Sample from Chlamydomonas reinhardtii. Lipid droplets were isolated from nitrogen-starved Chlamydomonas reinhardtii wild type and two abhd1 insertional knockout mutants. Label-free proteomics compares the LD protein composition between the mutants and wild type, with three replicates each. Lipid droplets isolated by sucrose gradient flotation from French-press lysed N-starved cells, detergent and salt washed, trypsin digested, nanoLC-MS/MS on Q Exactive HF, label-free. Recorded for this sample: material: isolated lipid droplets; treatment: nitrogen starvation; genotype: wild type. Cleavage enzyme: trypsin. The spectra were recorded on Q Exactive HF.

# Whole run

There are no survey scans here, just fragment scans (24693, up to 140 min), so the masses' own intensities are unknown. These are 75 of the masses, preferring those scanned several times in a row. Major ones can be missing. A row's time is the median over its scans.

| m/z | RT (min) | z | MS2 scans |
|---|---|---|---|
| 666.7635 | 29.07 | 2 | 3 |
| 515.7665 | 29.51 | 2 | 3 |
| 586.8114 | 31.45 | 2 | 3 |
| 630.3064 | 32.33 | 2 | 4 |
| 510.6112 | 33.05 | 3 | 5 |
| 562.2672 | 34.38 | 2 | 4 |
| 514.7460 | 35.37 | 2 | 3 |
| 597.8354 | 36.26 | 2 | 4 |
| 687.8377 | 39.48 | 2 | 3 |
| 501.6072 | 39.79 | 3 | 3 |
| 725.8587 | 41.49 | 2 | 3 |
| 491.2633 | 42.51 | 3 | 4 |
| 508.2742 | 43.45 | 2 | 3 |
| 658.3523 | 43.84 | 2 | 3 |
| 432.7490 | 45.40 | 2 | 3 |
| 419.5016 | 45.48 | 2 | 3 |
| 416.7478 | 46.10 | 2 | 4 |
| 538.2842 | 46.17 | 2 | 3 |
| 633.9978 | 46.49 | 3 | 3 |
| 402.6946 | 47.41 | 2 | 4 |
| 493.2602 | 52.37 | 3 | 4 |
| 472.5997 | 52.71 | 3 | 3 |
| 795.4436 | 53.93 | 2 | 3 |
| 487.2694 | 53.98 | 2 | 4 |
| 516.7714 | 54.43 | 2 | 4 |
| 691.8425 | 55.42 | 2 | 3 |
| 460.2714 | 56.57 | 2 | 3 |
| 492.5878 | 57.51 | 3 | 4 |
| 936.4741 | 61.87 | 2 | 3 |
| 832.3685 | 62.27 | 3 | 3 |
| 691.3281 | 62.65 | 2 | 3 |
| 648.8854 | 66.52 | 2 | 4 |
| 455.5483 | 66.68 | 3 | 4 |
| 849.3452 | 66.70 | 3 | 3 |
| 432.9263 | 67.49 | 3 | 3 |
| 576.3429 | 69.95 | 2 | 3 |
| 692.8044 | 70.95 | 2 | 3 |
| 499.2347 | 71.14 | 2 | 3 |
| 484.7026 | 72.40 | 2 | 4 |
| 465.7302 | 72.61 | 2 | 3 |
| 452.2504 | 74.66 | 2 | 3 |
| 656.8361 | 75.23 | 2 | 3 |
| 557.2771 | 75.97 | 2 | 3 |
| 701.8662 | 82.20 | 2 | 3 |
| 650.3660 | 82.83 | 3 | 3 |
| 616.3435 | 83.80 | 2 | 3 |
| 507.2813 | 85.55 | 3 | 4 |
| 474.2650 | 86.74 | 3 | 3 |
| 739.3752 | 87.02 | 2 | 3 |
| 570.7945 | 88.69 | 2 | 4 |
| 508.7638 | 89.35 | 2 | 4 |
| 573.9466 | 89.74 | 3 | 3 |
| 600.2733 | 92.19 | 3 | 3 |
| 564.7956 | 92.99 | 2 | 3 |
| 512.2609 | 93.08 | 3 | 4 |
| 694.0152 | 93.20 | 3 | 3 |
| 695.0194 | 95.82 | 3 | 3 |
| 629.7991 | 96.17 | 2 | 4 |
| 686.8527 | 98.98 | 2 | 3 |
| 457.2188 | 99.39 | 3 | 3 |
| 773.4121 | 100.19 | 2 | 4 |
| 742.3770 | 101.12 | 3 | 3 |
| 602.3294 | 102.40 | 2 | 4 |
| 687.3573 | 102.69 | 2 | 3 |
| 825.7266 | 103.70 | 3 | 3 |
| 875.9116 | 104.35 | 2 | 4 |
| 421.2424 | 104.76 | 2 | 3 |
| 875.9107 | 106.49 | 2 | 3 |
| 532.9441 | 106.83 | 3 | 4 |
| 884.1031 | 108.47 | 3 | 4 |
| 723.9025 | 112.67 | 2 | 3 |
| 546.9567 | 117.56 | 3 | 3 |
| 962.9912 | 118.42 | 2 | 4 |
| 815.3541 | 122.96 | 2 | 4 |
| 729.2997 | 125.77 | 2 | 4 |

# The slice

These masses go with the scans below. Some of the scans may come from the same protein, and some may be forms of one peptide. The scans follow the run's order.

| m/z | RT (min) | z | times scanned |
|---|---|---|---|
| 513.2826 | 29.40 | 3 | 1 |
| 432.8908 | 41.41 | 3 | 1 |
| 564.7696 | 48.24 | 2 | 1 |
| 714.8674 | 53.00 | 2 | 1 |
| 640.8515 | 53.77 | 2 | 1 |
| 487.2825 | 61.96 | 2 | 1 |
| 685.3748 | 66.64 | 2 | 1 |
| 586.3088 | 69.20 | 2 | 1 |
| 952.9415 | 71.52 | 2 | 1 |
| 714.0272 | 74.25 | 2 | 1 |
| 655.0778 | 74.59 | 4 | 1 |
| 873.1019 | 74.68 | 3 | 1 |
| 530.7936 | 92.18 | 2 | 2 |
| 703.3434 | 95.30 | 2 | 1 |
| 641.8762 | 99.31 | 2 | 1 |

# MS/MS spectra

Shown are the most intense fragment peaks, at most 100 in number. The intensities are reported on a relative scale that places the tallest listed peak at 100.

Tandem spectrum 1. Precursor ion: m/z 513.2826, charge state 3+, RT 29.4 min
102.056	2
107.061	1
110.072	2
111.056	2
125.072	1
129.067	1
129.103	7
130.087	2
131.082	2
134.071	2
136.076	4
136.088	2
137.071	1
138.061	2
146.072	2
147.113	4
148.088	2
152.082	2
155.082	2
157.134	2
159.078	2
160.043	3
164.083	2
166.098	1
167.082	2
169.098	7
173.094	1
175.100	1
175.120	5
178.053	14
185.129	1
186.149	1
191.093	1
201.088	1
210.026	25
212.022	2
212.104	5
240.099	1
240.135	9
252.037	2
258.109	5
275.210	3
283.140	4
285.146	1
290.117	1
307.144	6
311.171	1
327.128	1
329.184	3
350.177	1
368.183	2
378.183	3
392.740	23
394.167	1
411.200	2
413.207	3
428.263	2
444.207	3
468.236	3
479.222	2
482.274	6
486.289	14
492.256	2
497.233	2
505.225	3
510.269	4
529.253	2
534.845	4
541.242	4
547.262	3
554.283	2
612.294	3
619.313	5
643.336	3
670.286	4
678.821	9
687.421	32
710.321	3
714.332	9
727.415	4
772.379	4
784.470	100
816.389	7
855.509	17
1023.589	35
Explained peaks:
| m/z | ion |
|---|---|
| 147.113 | y1 |
| 275.210 | y2 |
| 687.421 | y8 |
| 784.470 | y9 |
| 392.740 | y9++ |
| 855.509 | y10 |
| 428.263 | y10++ |
| 1023.589 | y12 |
| 159.078 | b2 |
| 612.294 | b7 |
| 129.103 | y1-H2O |
| 130.087 | y1-NH3 |
| 212.104 | b3-H2O |
| 497.233 | b6-H2O |
| 131.082 | a2 |
| 129.067 | internal-GA |
| 155.082 | internal-PG |
| 169.098 | internal-PA |
| 173.094 | internal-AE-CO |
| 201.088 | internal-AE |
| 240.099 | internal-AEG-H2O |
| 240.135 | internal-PAA |
| 258.109 | internal-AEG |
| 283.140 | internal-APGG |
| 411.200 | internal-PGGAAG |
| 102.056 | E immonium |
Candidates: {"ASAEGVPAAPGGAAGVKK": "90%"}
From: Uncharacterized protein (CHLRE_09g392430v5, A0A2K3DEA0)

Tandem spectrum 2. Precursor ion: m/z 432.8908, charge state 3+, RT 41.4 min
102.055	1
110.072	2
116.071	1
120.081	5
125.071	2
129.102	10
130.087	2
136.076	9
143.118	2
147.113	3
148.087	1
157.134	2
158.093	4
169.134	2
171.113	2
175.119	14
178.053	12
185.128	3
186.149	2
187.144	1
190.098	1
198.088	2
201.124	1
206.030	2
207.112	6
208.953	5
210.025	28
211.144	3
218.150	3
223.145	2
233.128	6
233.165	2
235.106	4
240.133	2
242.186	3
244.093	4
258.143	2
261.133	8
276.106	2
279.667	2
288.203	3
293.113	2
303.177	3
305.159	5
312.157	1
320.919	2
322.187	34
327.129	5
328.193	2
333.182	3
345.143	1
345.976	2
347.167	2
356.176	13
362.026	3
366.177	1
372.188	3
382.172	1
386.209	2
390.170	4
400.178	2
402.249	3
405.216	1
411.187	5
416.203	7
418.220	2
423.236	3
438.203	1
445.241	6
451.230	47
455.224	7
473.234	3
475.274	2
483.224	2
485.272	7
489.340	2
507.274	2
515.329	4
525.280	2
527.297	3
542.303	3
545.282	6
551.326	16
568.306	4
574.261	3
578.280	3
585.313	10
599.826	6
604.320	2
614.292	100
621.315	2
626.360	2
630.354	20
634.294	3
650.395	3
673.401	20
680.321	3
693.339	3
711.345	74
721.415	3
Explained peaks:
| m/z | ion |
|---|---|
| 175.119 | y1 |
| 322.187 | y2 |
| 451.230 | y3 |
| 614.292 | y4 |
| 711.345 | y5 |
| 356.176 | y5++ |
| 242.186 | b2 |
| 485.272 | b4 |
| 158.093 | y1-NH3 |
| 305.159 | y2-NH3 |
| 693.339 | y5-H2O |
| 568.306 | b5-H2O |
| 333.182 | b6-H2O++ |
| 244.093 | internal-QD |
| 293.113 | internal-YE |
| 327.129 | internal-QDT-H2O |
| 345.143 | internal-QDT |
| 372.188 | internal-KQD |
| 473.234 | internal-KQDT |
| 102.055 | E immonium |
| 120.081 | F immonium |
| 136.076 | Y immonium |
Candidates: {"LKQDTPYEFR": "99%"}
From: Fibronectin type-III domain-containing protein (CHLRE_13g590400v5, A8IW64)

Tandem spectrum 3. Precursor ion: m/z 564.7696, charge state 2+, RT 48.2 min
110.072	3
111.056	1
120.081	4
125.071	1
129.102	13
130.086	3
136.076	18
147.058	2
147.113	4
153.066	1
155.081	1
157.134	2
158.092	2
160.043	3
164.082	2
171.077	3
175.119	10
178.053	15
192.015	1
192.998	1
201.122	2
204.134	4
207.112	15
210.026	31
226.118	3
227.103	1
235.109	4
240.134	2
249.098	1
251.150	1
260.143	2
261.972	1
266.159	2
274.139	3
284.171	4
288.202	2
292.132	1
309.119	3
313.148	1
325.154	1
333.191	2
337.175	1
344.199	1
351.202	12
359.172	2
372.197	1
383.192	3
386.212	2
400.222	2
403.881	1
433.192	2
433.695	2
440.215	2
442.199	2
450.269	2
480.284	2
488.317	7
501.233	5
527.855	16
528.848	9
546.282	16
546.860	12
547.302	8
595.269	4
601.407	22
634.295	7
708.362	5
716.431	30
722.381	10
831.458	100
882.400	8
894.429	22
Explained peaks:
| m/z | ion |
|---|---|
| 147.113 | y1 |
| 204.134 | y2 |
| 351.202 | y3 |
| 450.269 | y4 |
| 722.381 | y7 |
| 894.429 | y9 |
| 235.109 | b2 |
| 292.132 | b3 |
| 129.102 | y1-H2O |
| 130.086 | y1-NH3 |
| 333.191 | y3-H2O |
| 207.112 | a2 |
| 120.081 | F immonium |
| 136.076 | Y immonium |
Candidates: {"AYGDSANVFGK": "99%"}
From: Oxygen-evolving enhancer protein 2, chloroplastic (PSBP, P11471)

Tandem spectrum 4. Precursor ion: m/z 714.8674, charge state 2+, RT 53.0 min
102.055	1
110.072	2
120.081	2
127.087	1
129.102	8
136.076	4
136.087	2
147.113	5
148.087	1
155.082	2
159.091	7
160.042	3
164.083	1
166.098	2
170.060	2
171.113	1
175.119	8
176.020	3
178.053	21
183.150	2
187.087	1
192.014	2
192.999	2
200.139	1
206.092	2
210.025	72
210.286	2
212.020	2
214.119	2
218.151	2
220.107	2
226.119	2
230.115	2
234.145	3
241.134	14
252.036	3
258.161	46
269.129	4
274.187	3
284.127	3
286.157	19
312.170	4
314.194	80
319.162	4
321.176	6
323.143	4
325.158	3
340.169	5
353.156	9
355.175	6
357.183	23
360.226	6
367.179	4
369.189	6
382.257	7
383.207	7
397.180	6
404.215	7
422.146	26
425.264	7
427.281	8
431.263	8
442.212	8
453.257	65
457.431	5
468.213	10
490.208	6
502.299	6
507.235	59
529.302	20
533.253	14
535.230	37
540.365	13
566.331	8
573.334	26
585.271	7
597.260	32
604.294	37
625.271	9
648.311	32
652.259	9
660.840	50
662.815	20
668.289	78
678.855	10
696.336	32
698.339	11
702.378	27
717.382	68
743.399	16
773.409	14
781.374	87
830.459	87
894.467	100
Explained peaks:
| m/z | ion |
|---|---|
| 147.113 | y1 |
| 218.151 | y2 |
| 360.226 | y4 |
| 431.263 | y5 |
| 502.299 | y6 |
| 573.334 | y7 |
| 702.378 | y8 |
| 773.409 | y9 |
| 286.157 | b2 |
| 129.102 | y1-H2O |
| 200.139 | y2-H2O |
| 258.161 | a2 |
| 102.055 | E immonium |
| 159.091 | W immonium |
Candidates: {"WVAANNAEAAAAAAK": "90%"}
From: Seipin (CHLRE_17g723850v5, A0A2K3CQH2)

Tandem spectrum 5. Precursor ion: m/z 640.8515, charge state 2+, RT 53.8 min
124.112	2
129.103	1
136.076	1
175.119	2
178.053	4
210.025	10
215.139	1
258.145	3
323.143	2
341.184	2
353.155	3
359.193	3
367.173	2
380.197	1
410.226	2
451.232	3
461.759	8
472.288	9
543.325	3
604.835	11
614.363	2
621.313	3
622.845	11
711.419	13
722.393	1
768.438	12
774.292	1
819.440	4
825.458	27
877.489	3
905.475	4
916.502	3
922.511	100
Explained peaks:
| m/z | ion |
|---|---|
| 175.119 | y1 |
| 472.288 | y4 |
| 543.325 | y5 |
| 614.363 | y6 |
| 711.419 | y7 |
| 768.438 | y8 |
| 825.458 | y9 |
| 922.511 | y10 |
| 461.759 | y10++ |
| 258.145 | b3 |
| 359.193 | b4 |
| 341.184 | b4-H2O |
| 215.139 | internal-LT |
| 451.232 | internal-PGGPAA |
Candidates: {"SGLTPGGPAAPLSR": "99%"}
From: Patatin (CHLRE_06g262400v5, A0A2K3DMS3)

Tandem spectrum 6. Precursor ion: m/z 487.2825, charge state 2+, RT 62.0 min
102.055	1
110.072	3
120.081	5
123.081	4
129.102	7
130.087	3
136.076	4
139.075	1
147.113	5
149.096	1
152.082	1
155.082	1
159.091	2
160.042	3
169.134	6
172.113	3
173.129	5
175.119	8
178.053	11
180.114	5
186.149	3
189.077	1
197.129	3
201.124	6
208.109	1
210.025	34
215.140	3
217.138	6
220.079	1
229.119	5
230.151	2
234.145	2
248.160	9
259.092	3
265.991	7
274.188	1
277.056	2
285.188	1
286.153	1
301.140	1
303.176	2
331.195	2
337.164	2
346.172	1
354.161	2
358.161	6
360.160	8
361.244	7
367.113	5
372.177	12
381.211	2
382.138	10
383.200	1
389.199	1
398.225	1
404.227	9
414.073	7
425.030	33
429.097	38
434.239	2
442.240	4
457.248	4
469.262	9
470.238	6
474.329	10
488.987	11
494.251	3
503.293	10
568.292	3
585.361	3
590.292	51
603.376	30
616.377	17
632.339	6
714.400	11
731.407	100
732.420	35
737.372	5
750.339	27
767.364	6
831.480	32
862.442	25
Explained peaks:
| m/z | ion |
|---|---|
| 147.113 | y1 |
| 248.160 | y2 |
| 361.244 | y3 |
| 474.329 | y4 |
| 603.376 | y5 |
| 732.420 | y6 |
| 831.480 | y7 |
| 129.102 | y1-H2O |
| 130.087 | y1-NH3 |
| 230.151 | y2-H2O |
| 585.361 | y5-H2O |
| 714.400 | y6-H2O |
| 358.161 | internal-VEE |
| 372.177 | internal-EEL |
| 102.055 | E immonium |
Candidates: {"AAVEELLTK": "99%"}
From: ABC transporter domain-containing protein (CHLRE_07g313250v5, A0A2K3DIH7)
Looks chimeric with: IMDLVTAGR [z=2] - y1 175.119, y3 303.176, b3 360.160, y4 404.227, y5 503.293, y6 616.377, y7 731.407, y8 862.442

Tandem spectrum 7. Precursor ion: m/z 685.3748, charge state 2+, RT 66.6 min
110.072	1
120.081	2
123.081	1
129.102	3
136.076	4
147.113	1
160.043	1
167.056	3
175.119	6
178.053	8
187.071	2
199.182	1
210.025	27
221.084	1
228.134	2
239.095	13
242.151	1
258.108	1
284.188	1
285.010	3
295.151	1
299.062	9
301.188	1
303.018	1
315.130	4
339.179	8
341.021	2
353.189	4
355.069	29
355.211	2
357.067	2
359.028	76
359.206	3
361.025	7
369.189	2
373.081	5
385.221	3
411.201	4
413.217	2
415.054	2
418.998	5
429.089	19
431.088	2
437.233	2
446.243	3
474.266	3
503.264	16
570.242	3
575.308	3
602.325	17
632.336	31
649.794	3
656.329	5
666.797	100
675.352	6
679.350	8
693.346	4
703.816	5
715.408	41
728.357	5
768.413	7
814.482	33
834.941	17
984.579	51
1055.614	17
Explained peaks:
| m/z | ion |
|---|---|
| 175.119 | y1 |
| 359.206 | y3 |
| 446.243 | y4 |
| 503.264 | y5 |
| 602.325 | y6 |
| 715.408 | y7 |
| 814.482 | y8 |
| 984.579 | y10 |
| 1055.614 | y11 |
| 187.071 | b2 |
| 315.130 | b3 |
| 768.413 | b8 |
| 242.151 | internal-AGL |
Candidates: {"GEQAGLVLVGSPSR": "99%"}
From: Uncharacterized protein (CHLRE_12g558600v5, A0A2K3D5P3)

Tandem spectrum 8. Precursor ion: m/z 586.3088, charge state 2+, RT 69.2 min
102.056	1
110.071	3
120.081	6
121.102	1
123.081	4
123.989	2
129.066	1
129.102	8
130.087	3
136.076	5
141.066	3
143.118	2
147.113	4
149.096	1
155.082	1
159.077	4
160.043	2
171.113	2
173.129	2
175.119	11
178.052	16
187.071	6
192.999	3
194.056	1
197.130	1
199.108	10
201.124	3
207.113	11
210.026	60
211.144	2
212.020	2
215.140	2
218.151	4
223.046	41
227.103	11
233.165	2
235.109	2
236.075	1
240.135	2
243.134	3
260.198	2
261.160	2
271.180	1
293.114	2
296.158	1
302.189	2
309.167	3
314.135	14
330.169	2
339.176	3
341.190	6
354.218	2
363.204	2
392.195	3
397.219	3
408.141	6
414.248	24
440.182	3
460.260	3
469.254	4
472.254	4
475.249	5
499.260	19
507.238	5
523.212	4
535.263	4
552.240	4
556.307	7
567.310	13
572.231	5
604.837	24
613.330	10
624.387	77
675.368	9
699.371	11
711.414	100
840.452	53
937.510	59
Explained peaks:
| m/z | ion |
|---|---|
| 175.119 | y1 |
| 414.248 | y4 |
| 624.387 | y6 |
| 711.414 | y7 |
| 840.452 | y8 |
| 937.510 | y9 |
| 469.254 | y9++ |
| 235.109 | b2 |
| 397.219 | y4-NH3 |
| 460.260 | y9-H2O++ |
| 207.113 | a2 |
| 199.108 | internal-PE-CO |
| 211.144 | internal-PI |
| 227.103 | internal-PE |
| 240.135 | internal-PAA |
| 314.135 | internal-PES |
| 102.056 | E immonium |
| 120.081 | F immonium |
Candidates: {"SFPESPIPAAR": "99%"}
From: Patatin (CHLRE_06g262400v5, A0A2K3DMS3)

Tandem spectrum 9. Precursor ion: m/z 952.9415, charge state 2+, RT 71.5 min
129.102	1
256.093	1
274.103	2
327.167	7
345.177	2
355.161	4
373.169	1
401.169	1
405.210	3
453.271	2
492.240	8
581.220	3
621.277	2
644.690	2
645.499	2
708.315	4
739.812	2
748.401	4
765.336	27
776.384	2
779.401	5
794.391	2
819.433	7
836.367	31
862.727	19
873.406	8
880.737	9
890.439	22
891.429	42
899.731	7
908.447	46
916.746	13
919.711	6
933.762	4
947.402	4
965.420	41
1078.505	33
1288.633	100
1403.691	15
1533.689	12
Explained peaks:
| m/z | ion |
|---|---|
| 405.210 | y5 |
| 492.240 | y6 |
| 621.277 | y7 |
| 708.315 | y8 |
| 765.336 | y9 |
| 836.367 | y10 |
| 965.420 | y11 |
| 1078.505 | y12 |
| 1288.633 | y14 |
| 1403.691 | y15 |
| 274.103 | b3 |
| 373.169 | b4 |
| 129.102 | y1-H2O |
| 947.402 | y11-H2O |
| 256.093 | b3-H2O |
| 355.161 | b4-H2O |
| 345.177 | a4 |
| 401.169 | internal-GVED |
| 453.271 | internal-PLLE |
Candidates: {"ESGVEDPLLEAGSESGGGSK": "99%"}
From: EamA domain-containing protein (CHLRE_16g689423v5, A0A2K3CW80)

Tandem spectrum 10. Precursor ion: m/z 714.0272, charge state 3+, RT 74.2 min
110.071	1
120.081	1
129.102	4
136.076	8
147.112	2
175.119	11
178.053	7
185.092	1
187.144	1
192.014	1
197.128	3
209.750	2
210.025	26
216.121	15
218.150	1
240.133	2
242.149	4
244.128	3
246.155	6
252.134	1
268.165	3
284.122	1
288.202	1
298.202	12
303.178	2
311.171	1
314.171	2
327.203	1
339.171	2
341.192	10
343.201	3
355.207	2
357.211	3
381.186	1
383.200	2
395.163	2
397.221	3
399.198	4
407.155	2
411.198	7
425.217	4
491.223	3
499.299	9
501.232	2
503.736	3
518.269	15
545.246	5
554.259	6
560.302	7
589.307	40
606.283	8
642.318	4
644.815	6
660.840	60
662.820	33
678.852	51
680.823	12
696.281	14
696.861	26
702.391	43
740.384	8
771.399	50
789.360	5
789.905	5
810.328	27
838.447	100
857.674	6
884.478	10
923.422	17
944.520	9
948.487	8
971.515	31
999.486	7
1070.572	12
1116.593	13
Explained peaks:
| m/z | ion |
|---|---|
| 175.119 | y1 |
| 303.178 | y2 |
| 216.121 | y3++ |
| 518.269 | y4 |
| 589.307 | y5 |
| 702.391 | y6 |
| 944.520 | y8 |
| 1116.593 | y10 |
| 923.422 | b9 |
| 771.399 | y15-NH3++ |
| 503.736 | b10-H2O++ |
| 554.259 | b11-H2O++ |
| 314.171 | internal-AEL |
| 110.071 | H immonium |
Candidates: {"LSHDEGGNITTAELLASQQR": "99%"}
From: Patatin (CHLRE_06g262400v5, A0A2K3DMS3)
Looks chimeric with: LTAAVSLPNPASSAK [z=2] - y1 147.112, y2 218.150, b4 357.211, y6 560.302, y9 884.478, y10 971.515

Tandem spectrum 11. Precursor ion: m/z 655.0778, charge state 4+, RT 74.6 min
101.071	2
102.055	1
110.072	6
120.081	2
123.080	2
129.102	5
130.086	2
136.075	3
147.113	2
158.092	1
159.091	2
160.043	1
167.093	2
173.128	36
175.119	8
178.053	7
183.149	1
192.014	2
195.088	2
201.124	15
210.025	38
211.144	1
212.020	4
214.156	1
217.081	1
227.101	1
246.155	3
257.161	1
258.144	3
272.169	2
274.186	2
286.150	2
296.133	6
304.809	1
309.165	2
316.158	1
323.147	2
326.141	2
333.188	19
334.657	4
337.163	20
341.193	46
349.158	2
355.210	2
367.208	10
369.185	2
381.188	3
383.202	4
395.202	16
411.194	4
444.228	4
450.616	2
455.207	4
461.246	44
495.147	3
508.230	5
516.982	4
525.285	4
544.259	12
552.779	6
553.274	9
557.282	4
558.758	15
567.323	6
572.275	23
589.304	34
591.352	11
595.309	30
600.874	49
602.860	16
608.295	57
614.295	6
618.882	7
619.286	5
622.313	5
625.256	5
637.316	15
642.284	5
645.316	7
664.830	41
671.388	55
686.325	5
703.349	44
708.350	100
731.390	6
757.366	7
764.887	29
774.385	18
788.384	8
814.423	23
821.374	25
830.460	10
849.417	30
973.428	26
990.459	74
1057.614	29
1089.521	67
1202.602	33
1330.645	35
Explained peaks:
| m/z | ion |
|---|---|
| 175.119 | y1 |
| 246.155 | y2 |
| 333.188 | y3 |
| 461.246 | y4 |
| 589.304 | y5 |
| 703.349 | y6 |
| 774.385 | y7 |
| 990.459 | y9 |
| 1089.521 | y10 |
| 1202.602 | y11 |
| 1330.645 | y12 |
| 201.124 | b2 |
| 595.309 | b6 |
| 708.350 | b13++ |
| 764.887 | b14++ |
| 814.423 | b15++ |
| 158.092 | y1-NH3 |
| 316.158 | y3-NH3 |
| 444.228 | y4-NH3 |
| 572.275 | y5-NH3 |
| 286.150 | y5-H2O++ |
| 686.325 | y6-NH3 |
| 757.366 | y7-NH3 |
| 973.428 | y9-NH3 |
| 849.417 | b16-NH3++ |
| 173.128 | a2 |
| 567.323 | a6 |
| 167.093 | internal-GH-CO |
| 195.088 | internal-GH |
| 217.081 | internal-DT |
| 227.101 | internal-PE |
| 258.144 | internal-VTG |
| 296.133 | internal-TGH |
| 395.202 | internal-VTGH |
| 101.071 | Q immonium |
| 102.055 | E immonium |
| 110.072 | H immonium |
Candidates: {"SLVTGHPEIDTHQIVSEANQQSAR": "99%"}
From: Fibronectin type-III domain-containing protein (CHLRE_13g590400v5, A8IW64)

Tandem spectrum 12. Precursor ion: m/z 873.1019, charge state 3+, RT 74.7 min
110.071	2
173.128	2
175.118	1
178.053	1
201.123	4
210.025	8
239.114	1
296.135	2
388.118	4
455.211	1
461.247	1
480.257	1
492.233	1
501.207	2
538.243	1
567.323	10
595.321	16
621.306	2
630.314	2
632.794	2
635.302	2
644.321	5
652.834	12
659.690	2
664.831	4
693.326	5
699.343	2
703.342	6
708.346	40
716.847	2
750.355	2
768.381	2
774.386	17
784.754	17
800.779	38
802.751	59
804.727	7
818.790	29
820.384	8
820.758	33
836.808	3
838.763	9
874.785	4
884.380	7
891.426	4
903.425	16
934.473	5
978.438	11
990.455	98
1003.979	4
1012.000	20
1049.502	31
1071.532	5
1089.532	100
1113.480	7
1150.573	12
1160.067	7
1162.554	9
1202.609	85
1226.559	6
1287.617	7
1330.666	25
The same neutral mass as scan 11, at another charge and at about the same time. The peaks in common include that scan's y1, y4, y6, y7, y9, y10, y11 and y12.
Explained peaks:
| m/z | ion |
|---|---|
| 175.118 | y1 |
| 461.247 | y4 |
| 703.342 | y6 |
| 774.386 | y7 |
| 903.425 | y8 |
| 990.455 | y9 |
| 1089.532 | y10 |
| 1202.609 | y11 |
| 1330.666 | y12 |
| 1012.000 | y18++ |
| 201.123 | b2 |
| 595.321 | b6 |
| 1150.573 | b11 |
| 1287.617 | b12 |
| 644.321 | b12++ |
| 708.346 | b13++ |
| 1071.532 | y10-H2O |
| 635.302 | b12-H2O++ |
| 699.343 | b13-H2O++ |
| 173.128 | a2 |
| 567.323 | a6 |
| 239.114 | internal-TH |
| 296.135 | internal-TGH |
| 455.211 | internal-PEID |
| 480.257 | internal-THQI |
| 110.071 | H immonium |
Candidates: {"SLVTGHPEIDTHQIVSEANQQSAR": "99%"}
From: Fibronectin type-III domain-containing protein (CHLRE_13g590400v5, A8IW64)

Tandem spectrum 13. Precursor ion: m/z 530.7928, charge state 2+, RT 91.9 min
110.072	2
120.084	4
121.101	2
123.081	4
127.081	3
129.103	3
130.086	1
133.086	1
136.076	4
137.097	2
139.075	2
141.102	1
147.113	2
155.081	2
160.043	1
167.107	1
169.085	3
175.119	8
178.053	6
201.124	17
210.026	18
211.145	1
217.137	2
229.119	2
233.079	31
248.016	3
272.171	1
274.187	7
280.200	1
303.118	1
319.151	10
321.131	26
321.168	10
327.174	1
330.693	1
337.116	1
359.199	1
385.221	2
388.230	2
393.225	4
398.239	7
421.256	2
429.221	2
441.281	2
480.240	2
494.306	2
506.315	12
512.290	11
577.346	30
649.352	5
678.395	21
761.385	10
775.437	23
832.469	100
Explained peaks:
| m/z | ion |
|---|---|
| 175.119 | y1 |
| 393.225 | y3 |
| 506.315 | y4 |
| 577.346 | y5 |
| 678.395 | y6 |
| 388.230 | y7++ |
| 832.469 | y8 |
| 229.119 | b2 |
| 330.693 | y6-H2O++ |
| 201.124 | a2 |
| 155.081 | internal-GP |
Candidates: {"DIGPTALAFR": "99%"}
From: Uncharacterized protein (CHLRE_09g392430v5, A0A2K3DEA0)

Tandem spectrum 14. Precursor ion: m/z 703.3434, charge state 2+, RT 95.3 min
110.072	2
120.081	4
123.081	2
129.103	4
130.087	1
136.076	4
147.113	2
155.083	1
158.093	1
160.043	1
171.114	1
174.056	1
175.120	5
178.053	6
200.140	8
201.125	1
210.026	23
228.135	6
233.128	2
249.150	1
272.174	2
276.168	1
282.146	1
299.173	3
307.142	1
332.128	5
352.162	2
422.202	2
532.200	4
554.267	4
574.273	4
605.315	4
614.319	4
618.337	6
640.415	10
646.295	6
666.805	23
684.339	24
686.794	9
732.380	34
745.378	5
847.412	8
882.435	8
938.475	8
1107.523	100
Explained peaks:
| m/z | ion |
|---|---|
| 175.120 | y1 |
| 618.337 | y5 |
| 732.380 | y7 |
| 847.412 | y8 |
| 1107.523 | y10 |
| 554.267 | y10++ |
| 228.135 | b2 |
| 299.173 | b3 |
| 158.093 | y1-NH3 |
| 282.146 | b3-NH3 |
| 200.140 | a2 |
| 171.114 | internal-GL |
| 201.125 | internal-LS |
| 136.076 | Y immonium |
Candidates: {"NLAPYDGGLSGWR": "85%"}
From: Patatin (CHLRE_06g262400v5, A0A2K3DMS3)

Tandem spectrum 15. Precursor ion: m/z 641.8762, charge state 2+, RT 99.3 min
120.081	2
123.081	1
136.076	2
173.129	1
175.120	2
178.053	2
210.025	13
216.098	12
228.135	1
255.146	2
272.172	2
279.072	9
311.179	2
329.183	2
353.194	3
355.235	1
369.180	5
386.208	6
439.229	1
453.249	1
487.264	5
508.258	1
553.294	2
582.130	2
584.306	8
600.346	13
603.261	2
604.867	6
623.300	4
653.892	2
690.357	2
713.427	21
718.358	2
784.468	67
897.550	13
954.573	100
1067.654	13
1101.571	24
Explained peaks:
| m/z | ion |
|---|---|
| 175.120 | y1 |
| 272.172 | y2 |
| 487.264 | y4 |
| 600.346 | y5 |
| 713.427 | y6 |
| 784.468 | y7 |
| 954.573 | y9 |
| 1067.654 | y10 |
| 216.098 | b2 |
| 329.183 | b3 |
| 386.208 | b4 |
| 897.550 | b9 |
| 255.146 | y2-NH3 |
| 369.180 | b4-NH3 |
| 553.294 | b6-NH3 |
| 228.135 | internal-NI |
| 355.235 | internal-IGIA |
Candidates: {"TNIGIALITNPR": "99%"}
From: ABC transporter domain-containing protein (CHLRE_07g313250v5, A0A2K3DIH7)

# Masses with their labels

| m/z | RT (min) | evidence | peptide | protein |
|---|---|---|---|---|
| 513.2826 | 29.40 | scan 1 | ASAEGVPAAPGGAAGVKK | Uncharacterized protein (A0A2K3DEA0) |
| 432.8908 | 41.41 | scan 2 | LKQDTPYEFR | Fibronectin type-III domain-containing protein (A8IW64) |
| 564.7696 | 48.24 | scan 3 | AYGDSANVFGK | PSBP |
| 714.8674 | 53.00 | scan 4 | WVAANNAEAAAAAAK | Seipin (A0A2K3CQH2) |
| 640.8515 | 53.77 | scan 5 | SGLTPGGPAAPLSR | Patatin (A0A2K3DMS3) |
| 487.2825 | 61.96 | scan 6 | AAVEELLTK | ABC transporter domain-containing protein (A0A2K3DIH7) |
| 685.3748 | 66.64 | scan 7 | GEQAGLVLVGSPSR | Uncharacterized protein (A0A2K3D5P3) |
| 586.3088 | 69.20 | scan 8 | SFPESPIPAAR | Patatin (A0A2K3DMS3) |
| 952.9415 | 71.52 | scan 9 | ESGVEDPLLEAGSESGGGSK | EamA domain-containing protein (A0A2K3CW80) |
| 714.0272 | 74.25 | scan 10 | LSHDEGGNITTAELLASQQR | Patatin (A0A2K3DMS3) |
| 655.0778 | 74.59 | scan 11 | SLVTGHPEIDTHQIVSEANQQSAR | Fibronectin type-III domain-containing protein (A8IW64) |
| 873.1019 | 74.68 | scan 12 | SLVTGHPEIDTHQIVSEANQQSAR | Fibronectin type-III domain-containing protein (A8IW64) |
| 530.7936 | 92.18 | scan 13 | DIGPTALAFR | Uncharacterized protein (A0A2K3DEA0) |
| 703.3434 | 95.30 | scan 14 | NLAPYDGGLSGWR | Patatin (A0A2K3DMS3) |
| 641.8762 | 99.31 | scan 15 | TNIGIALITNPR | ABC transporter domain-containing protein (A0A2K3DIH7) |

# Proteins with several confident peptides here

- Scans 1 and 13: 2 peptides of Uncharacterized protein (CHLRE_09g392430v5, A0A2K3DEA0). These scans cover residues 266-275 and 303-320 of its 322 residues.
- Scans 2, 11 and 12: 2 peptides of Fibronectin type-III domain-containing protein (CHLRE_13g590400v5, A8IW64). These scans cover residues 120-129 and 261-284 of its 317 residues.
- Scans 5, 8, 10 and 14: 4 peptides of Patatin (CHLRE_06g262400v5, A0A2K3DMS3). These scans cover residues 56-75, 706-716, 1200-1213 and 1595-1607 of its 2002 residues.
- Scans 6 and 15: 2 peptides of ABC transporter domain-containing protein (CHLRE_07g313250v5, A0A2K3DIH7). These scans cover residues 154-162 and 189-200 of its 621 residues.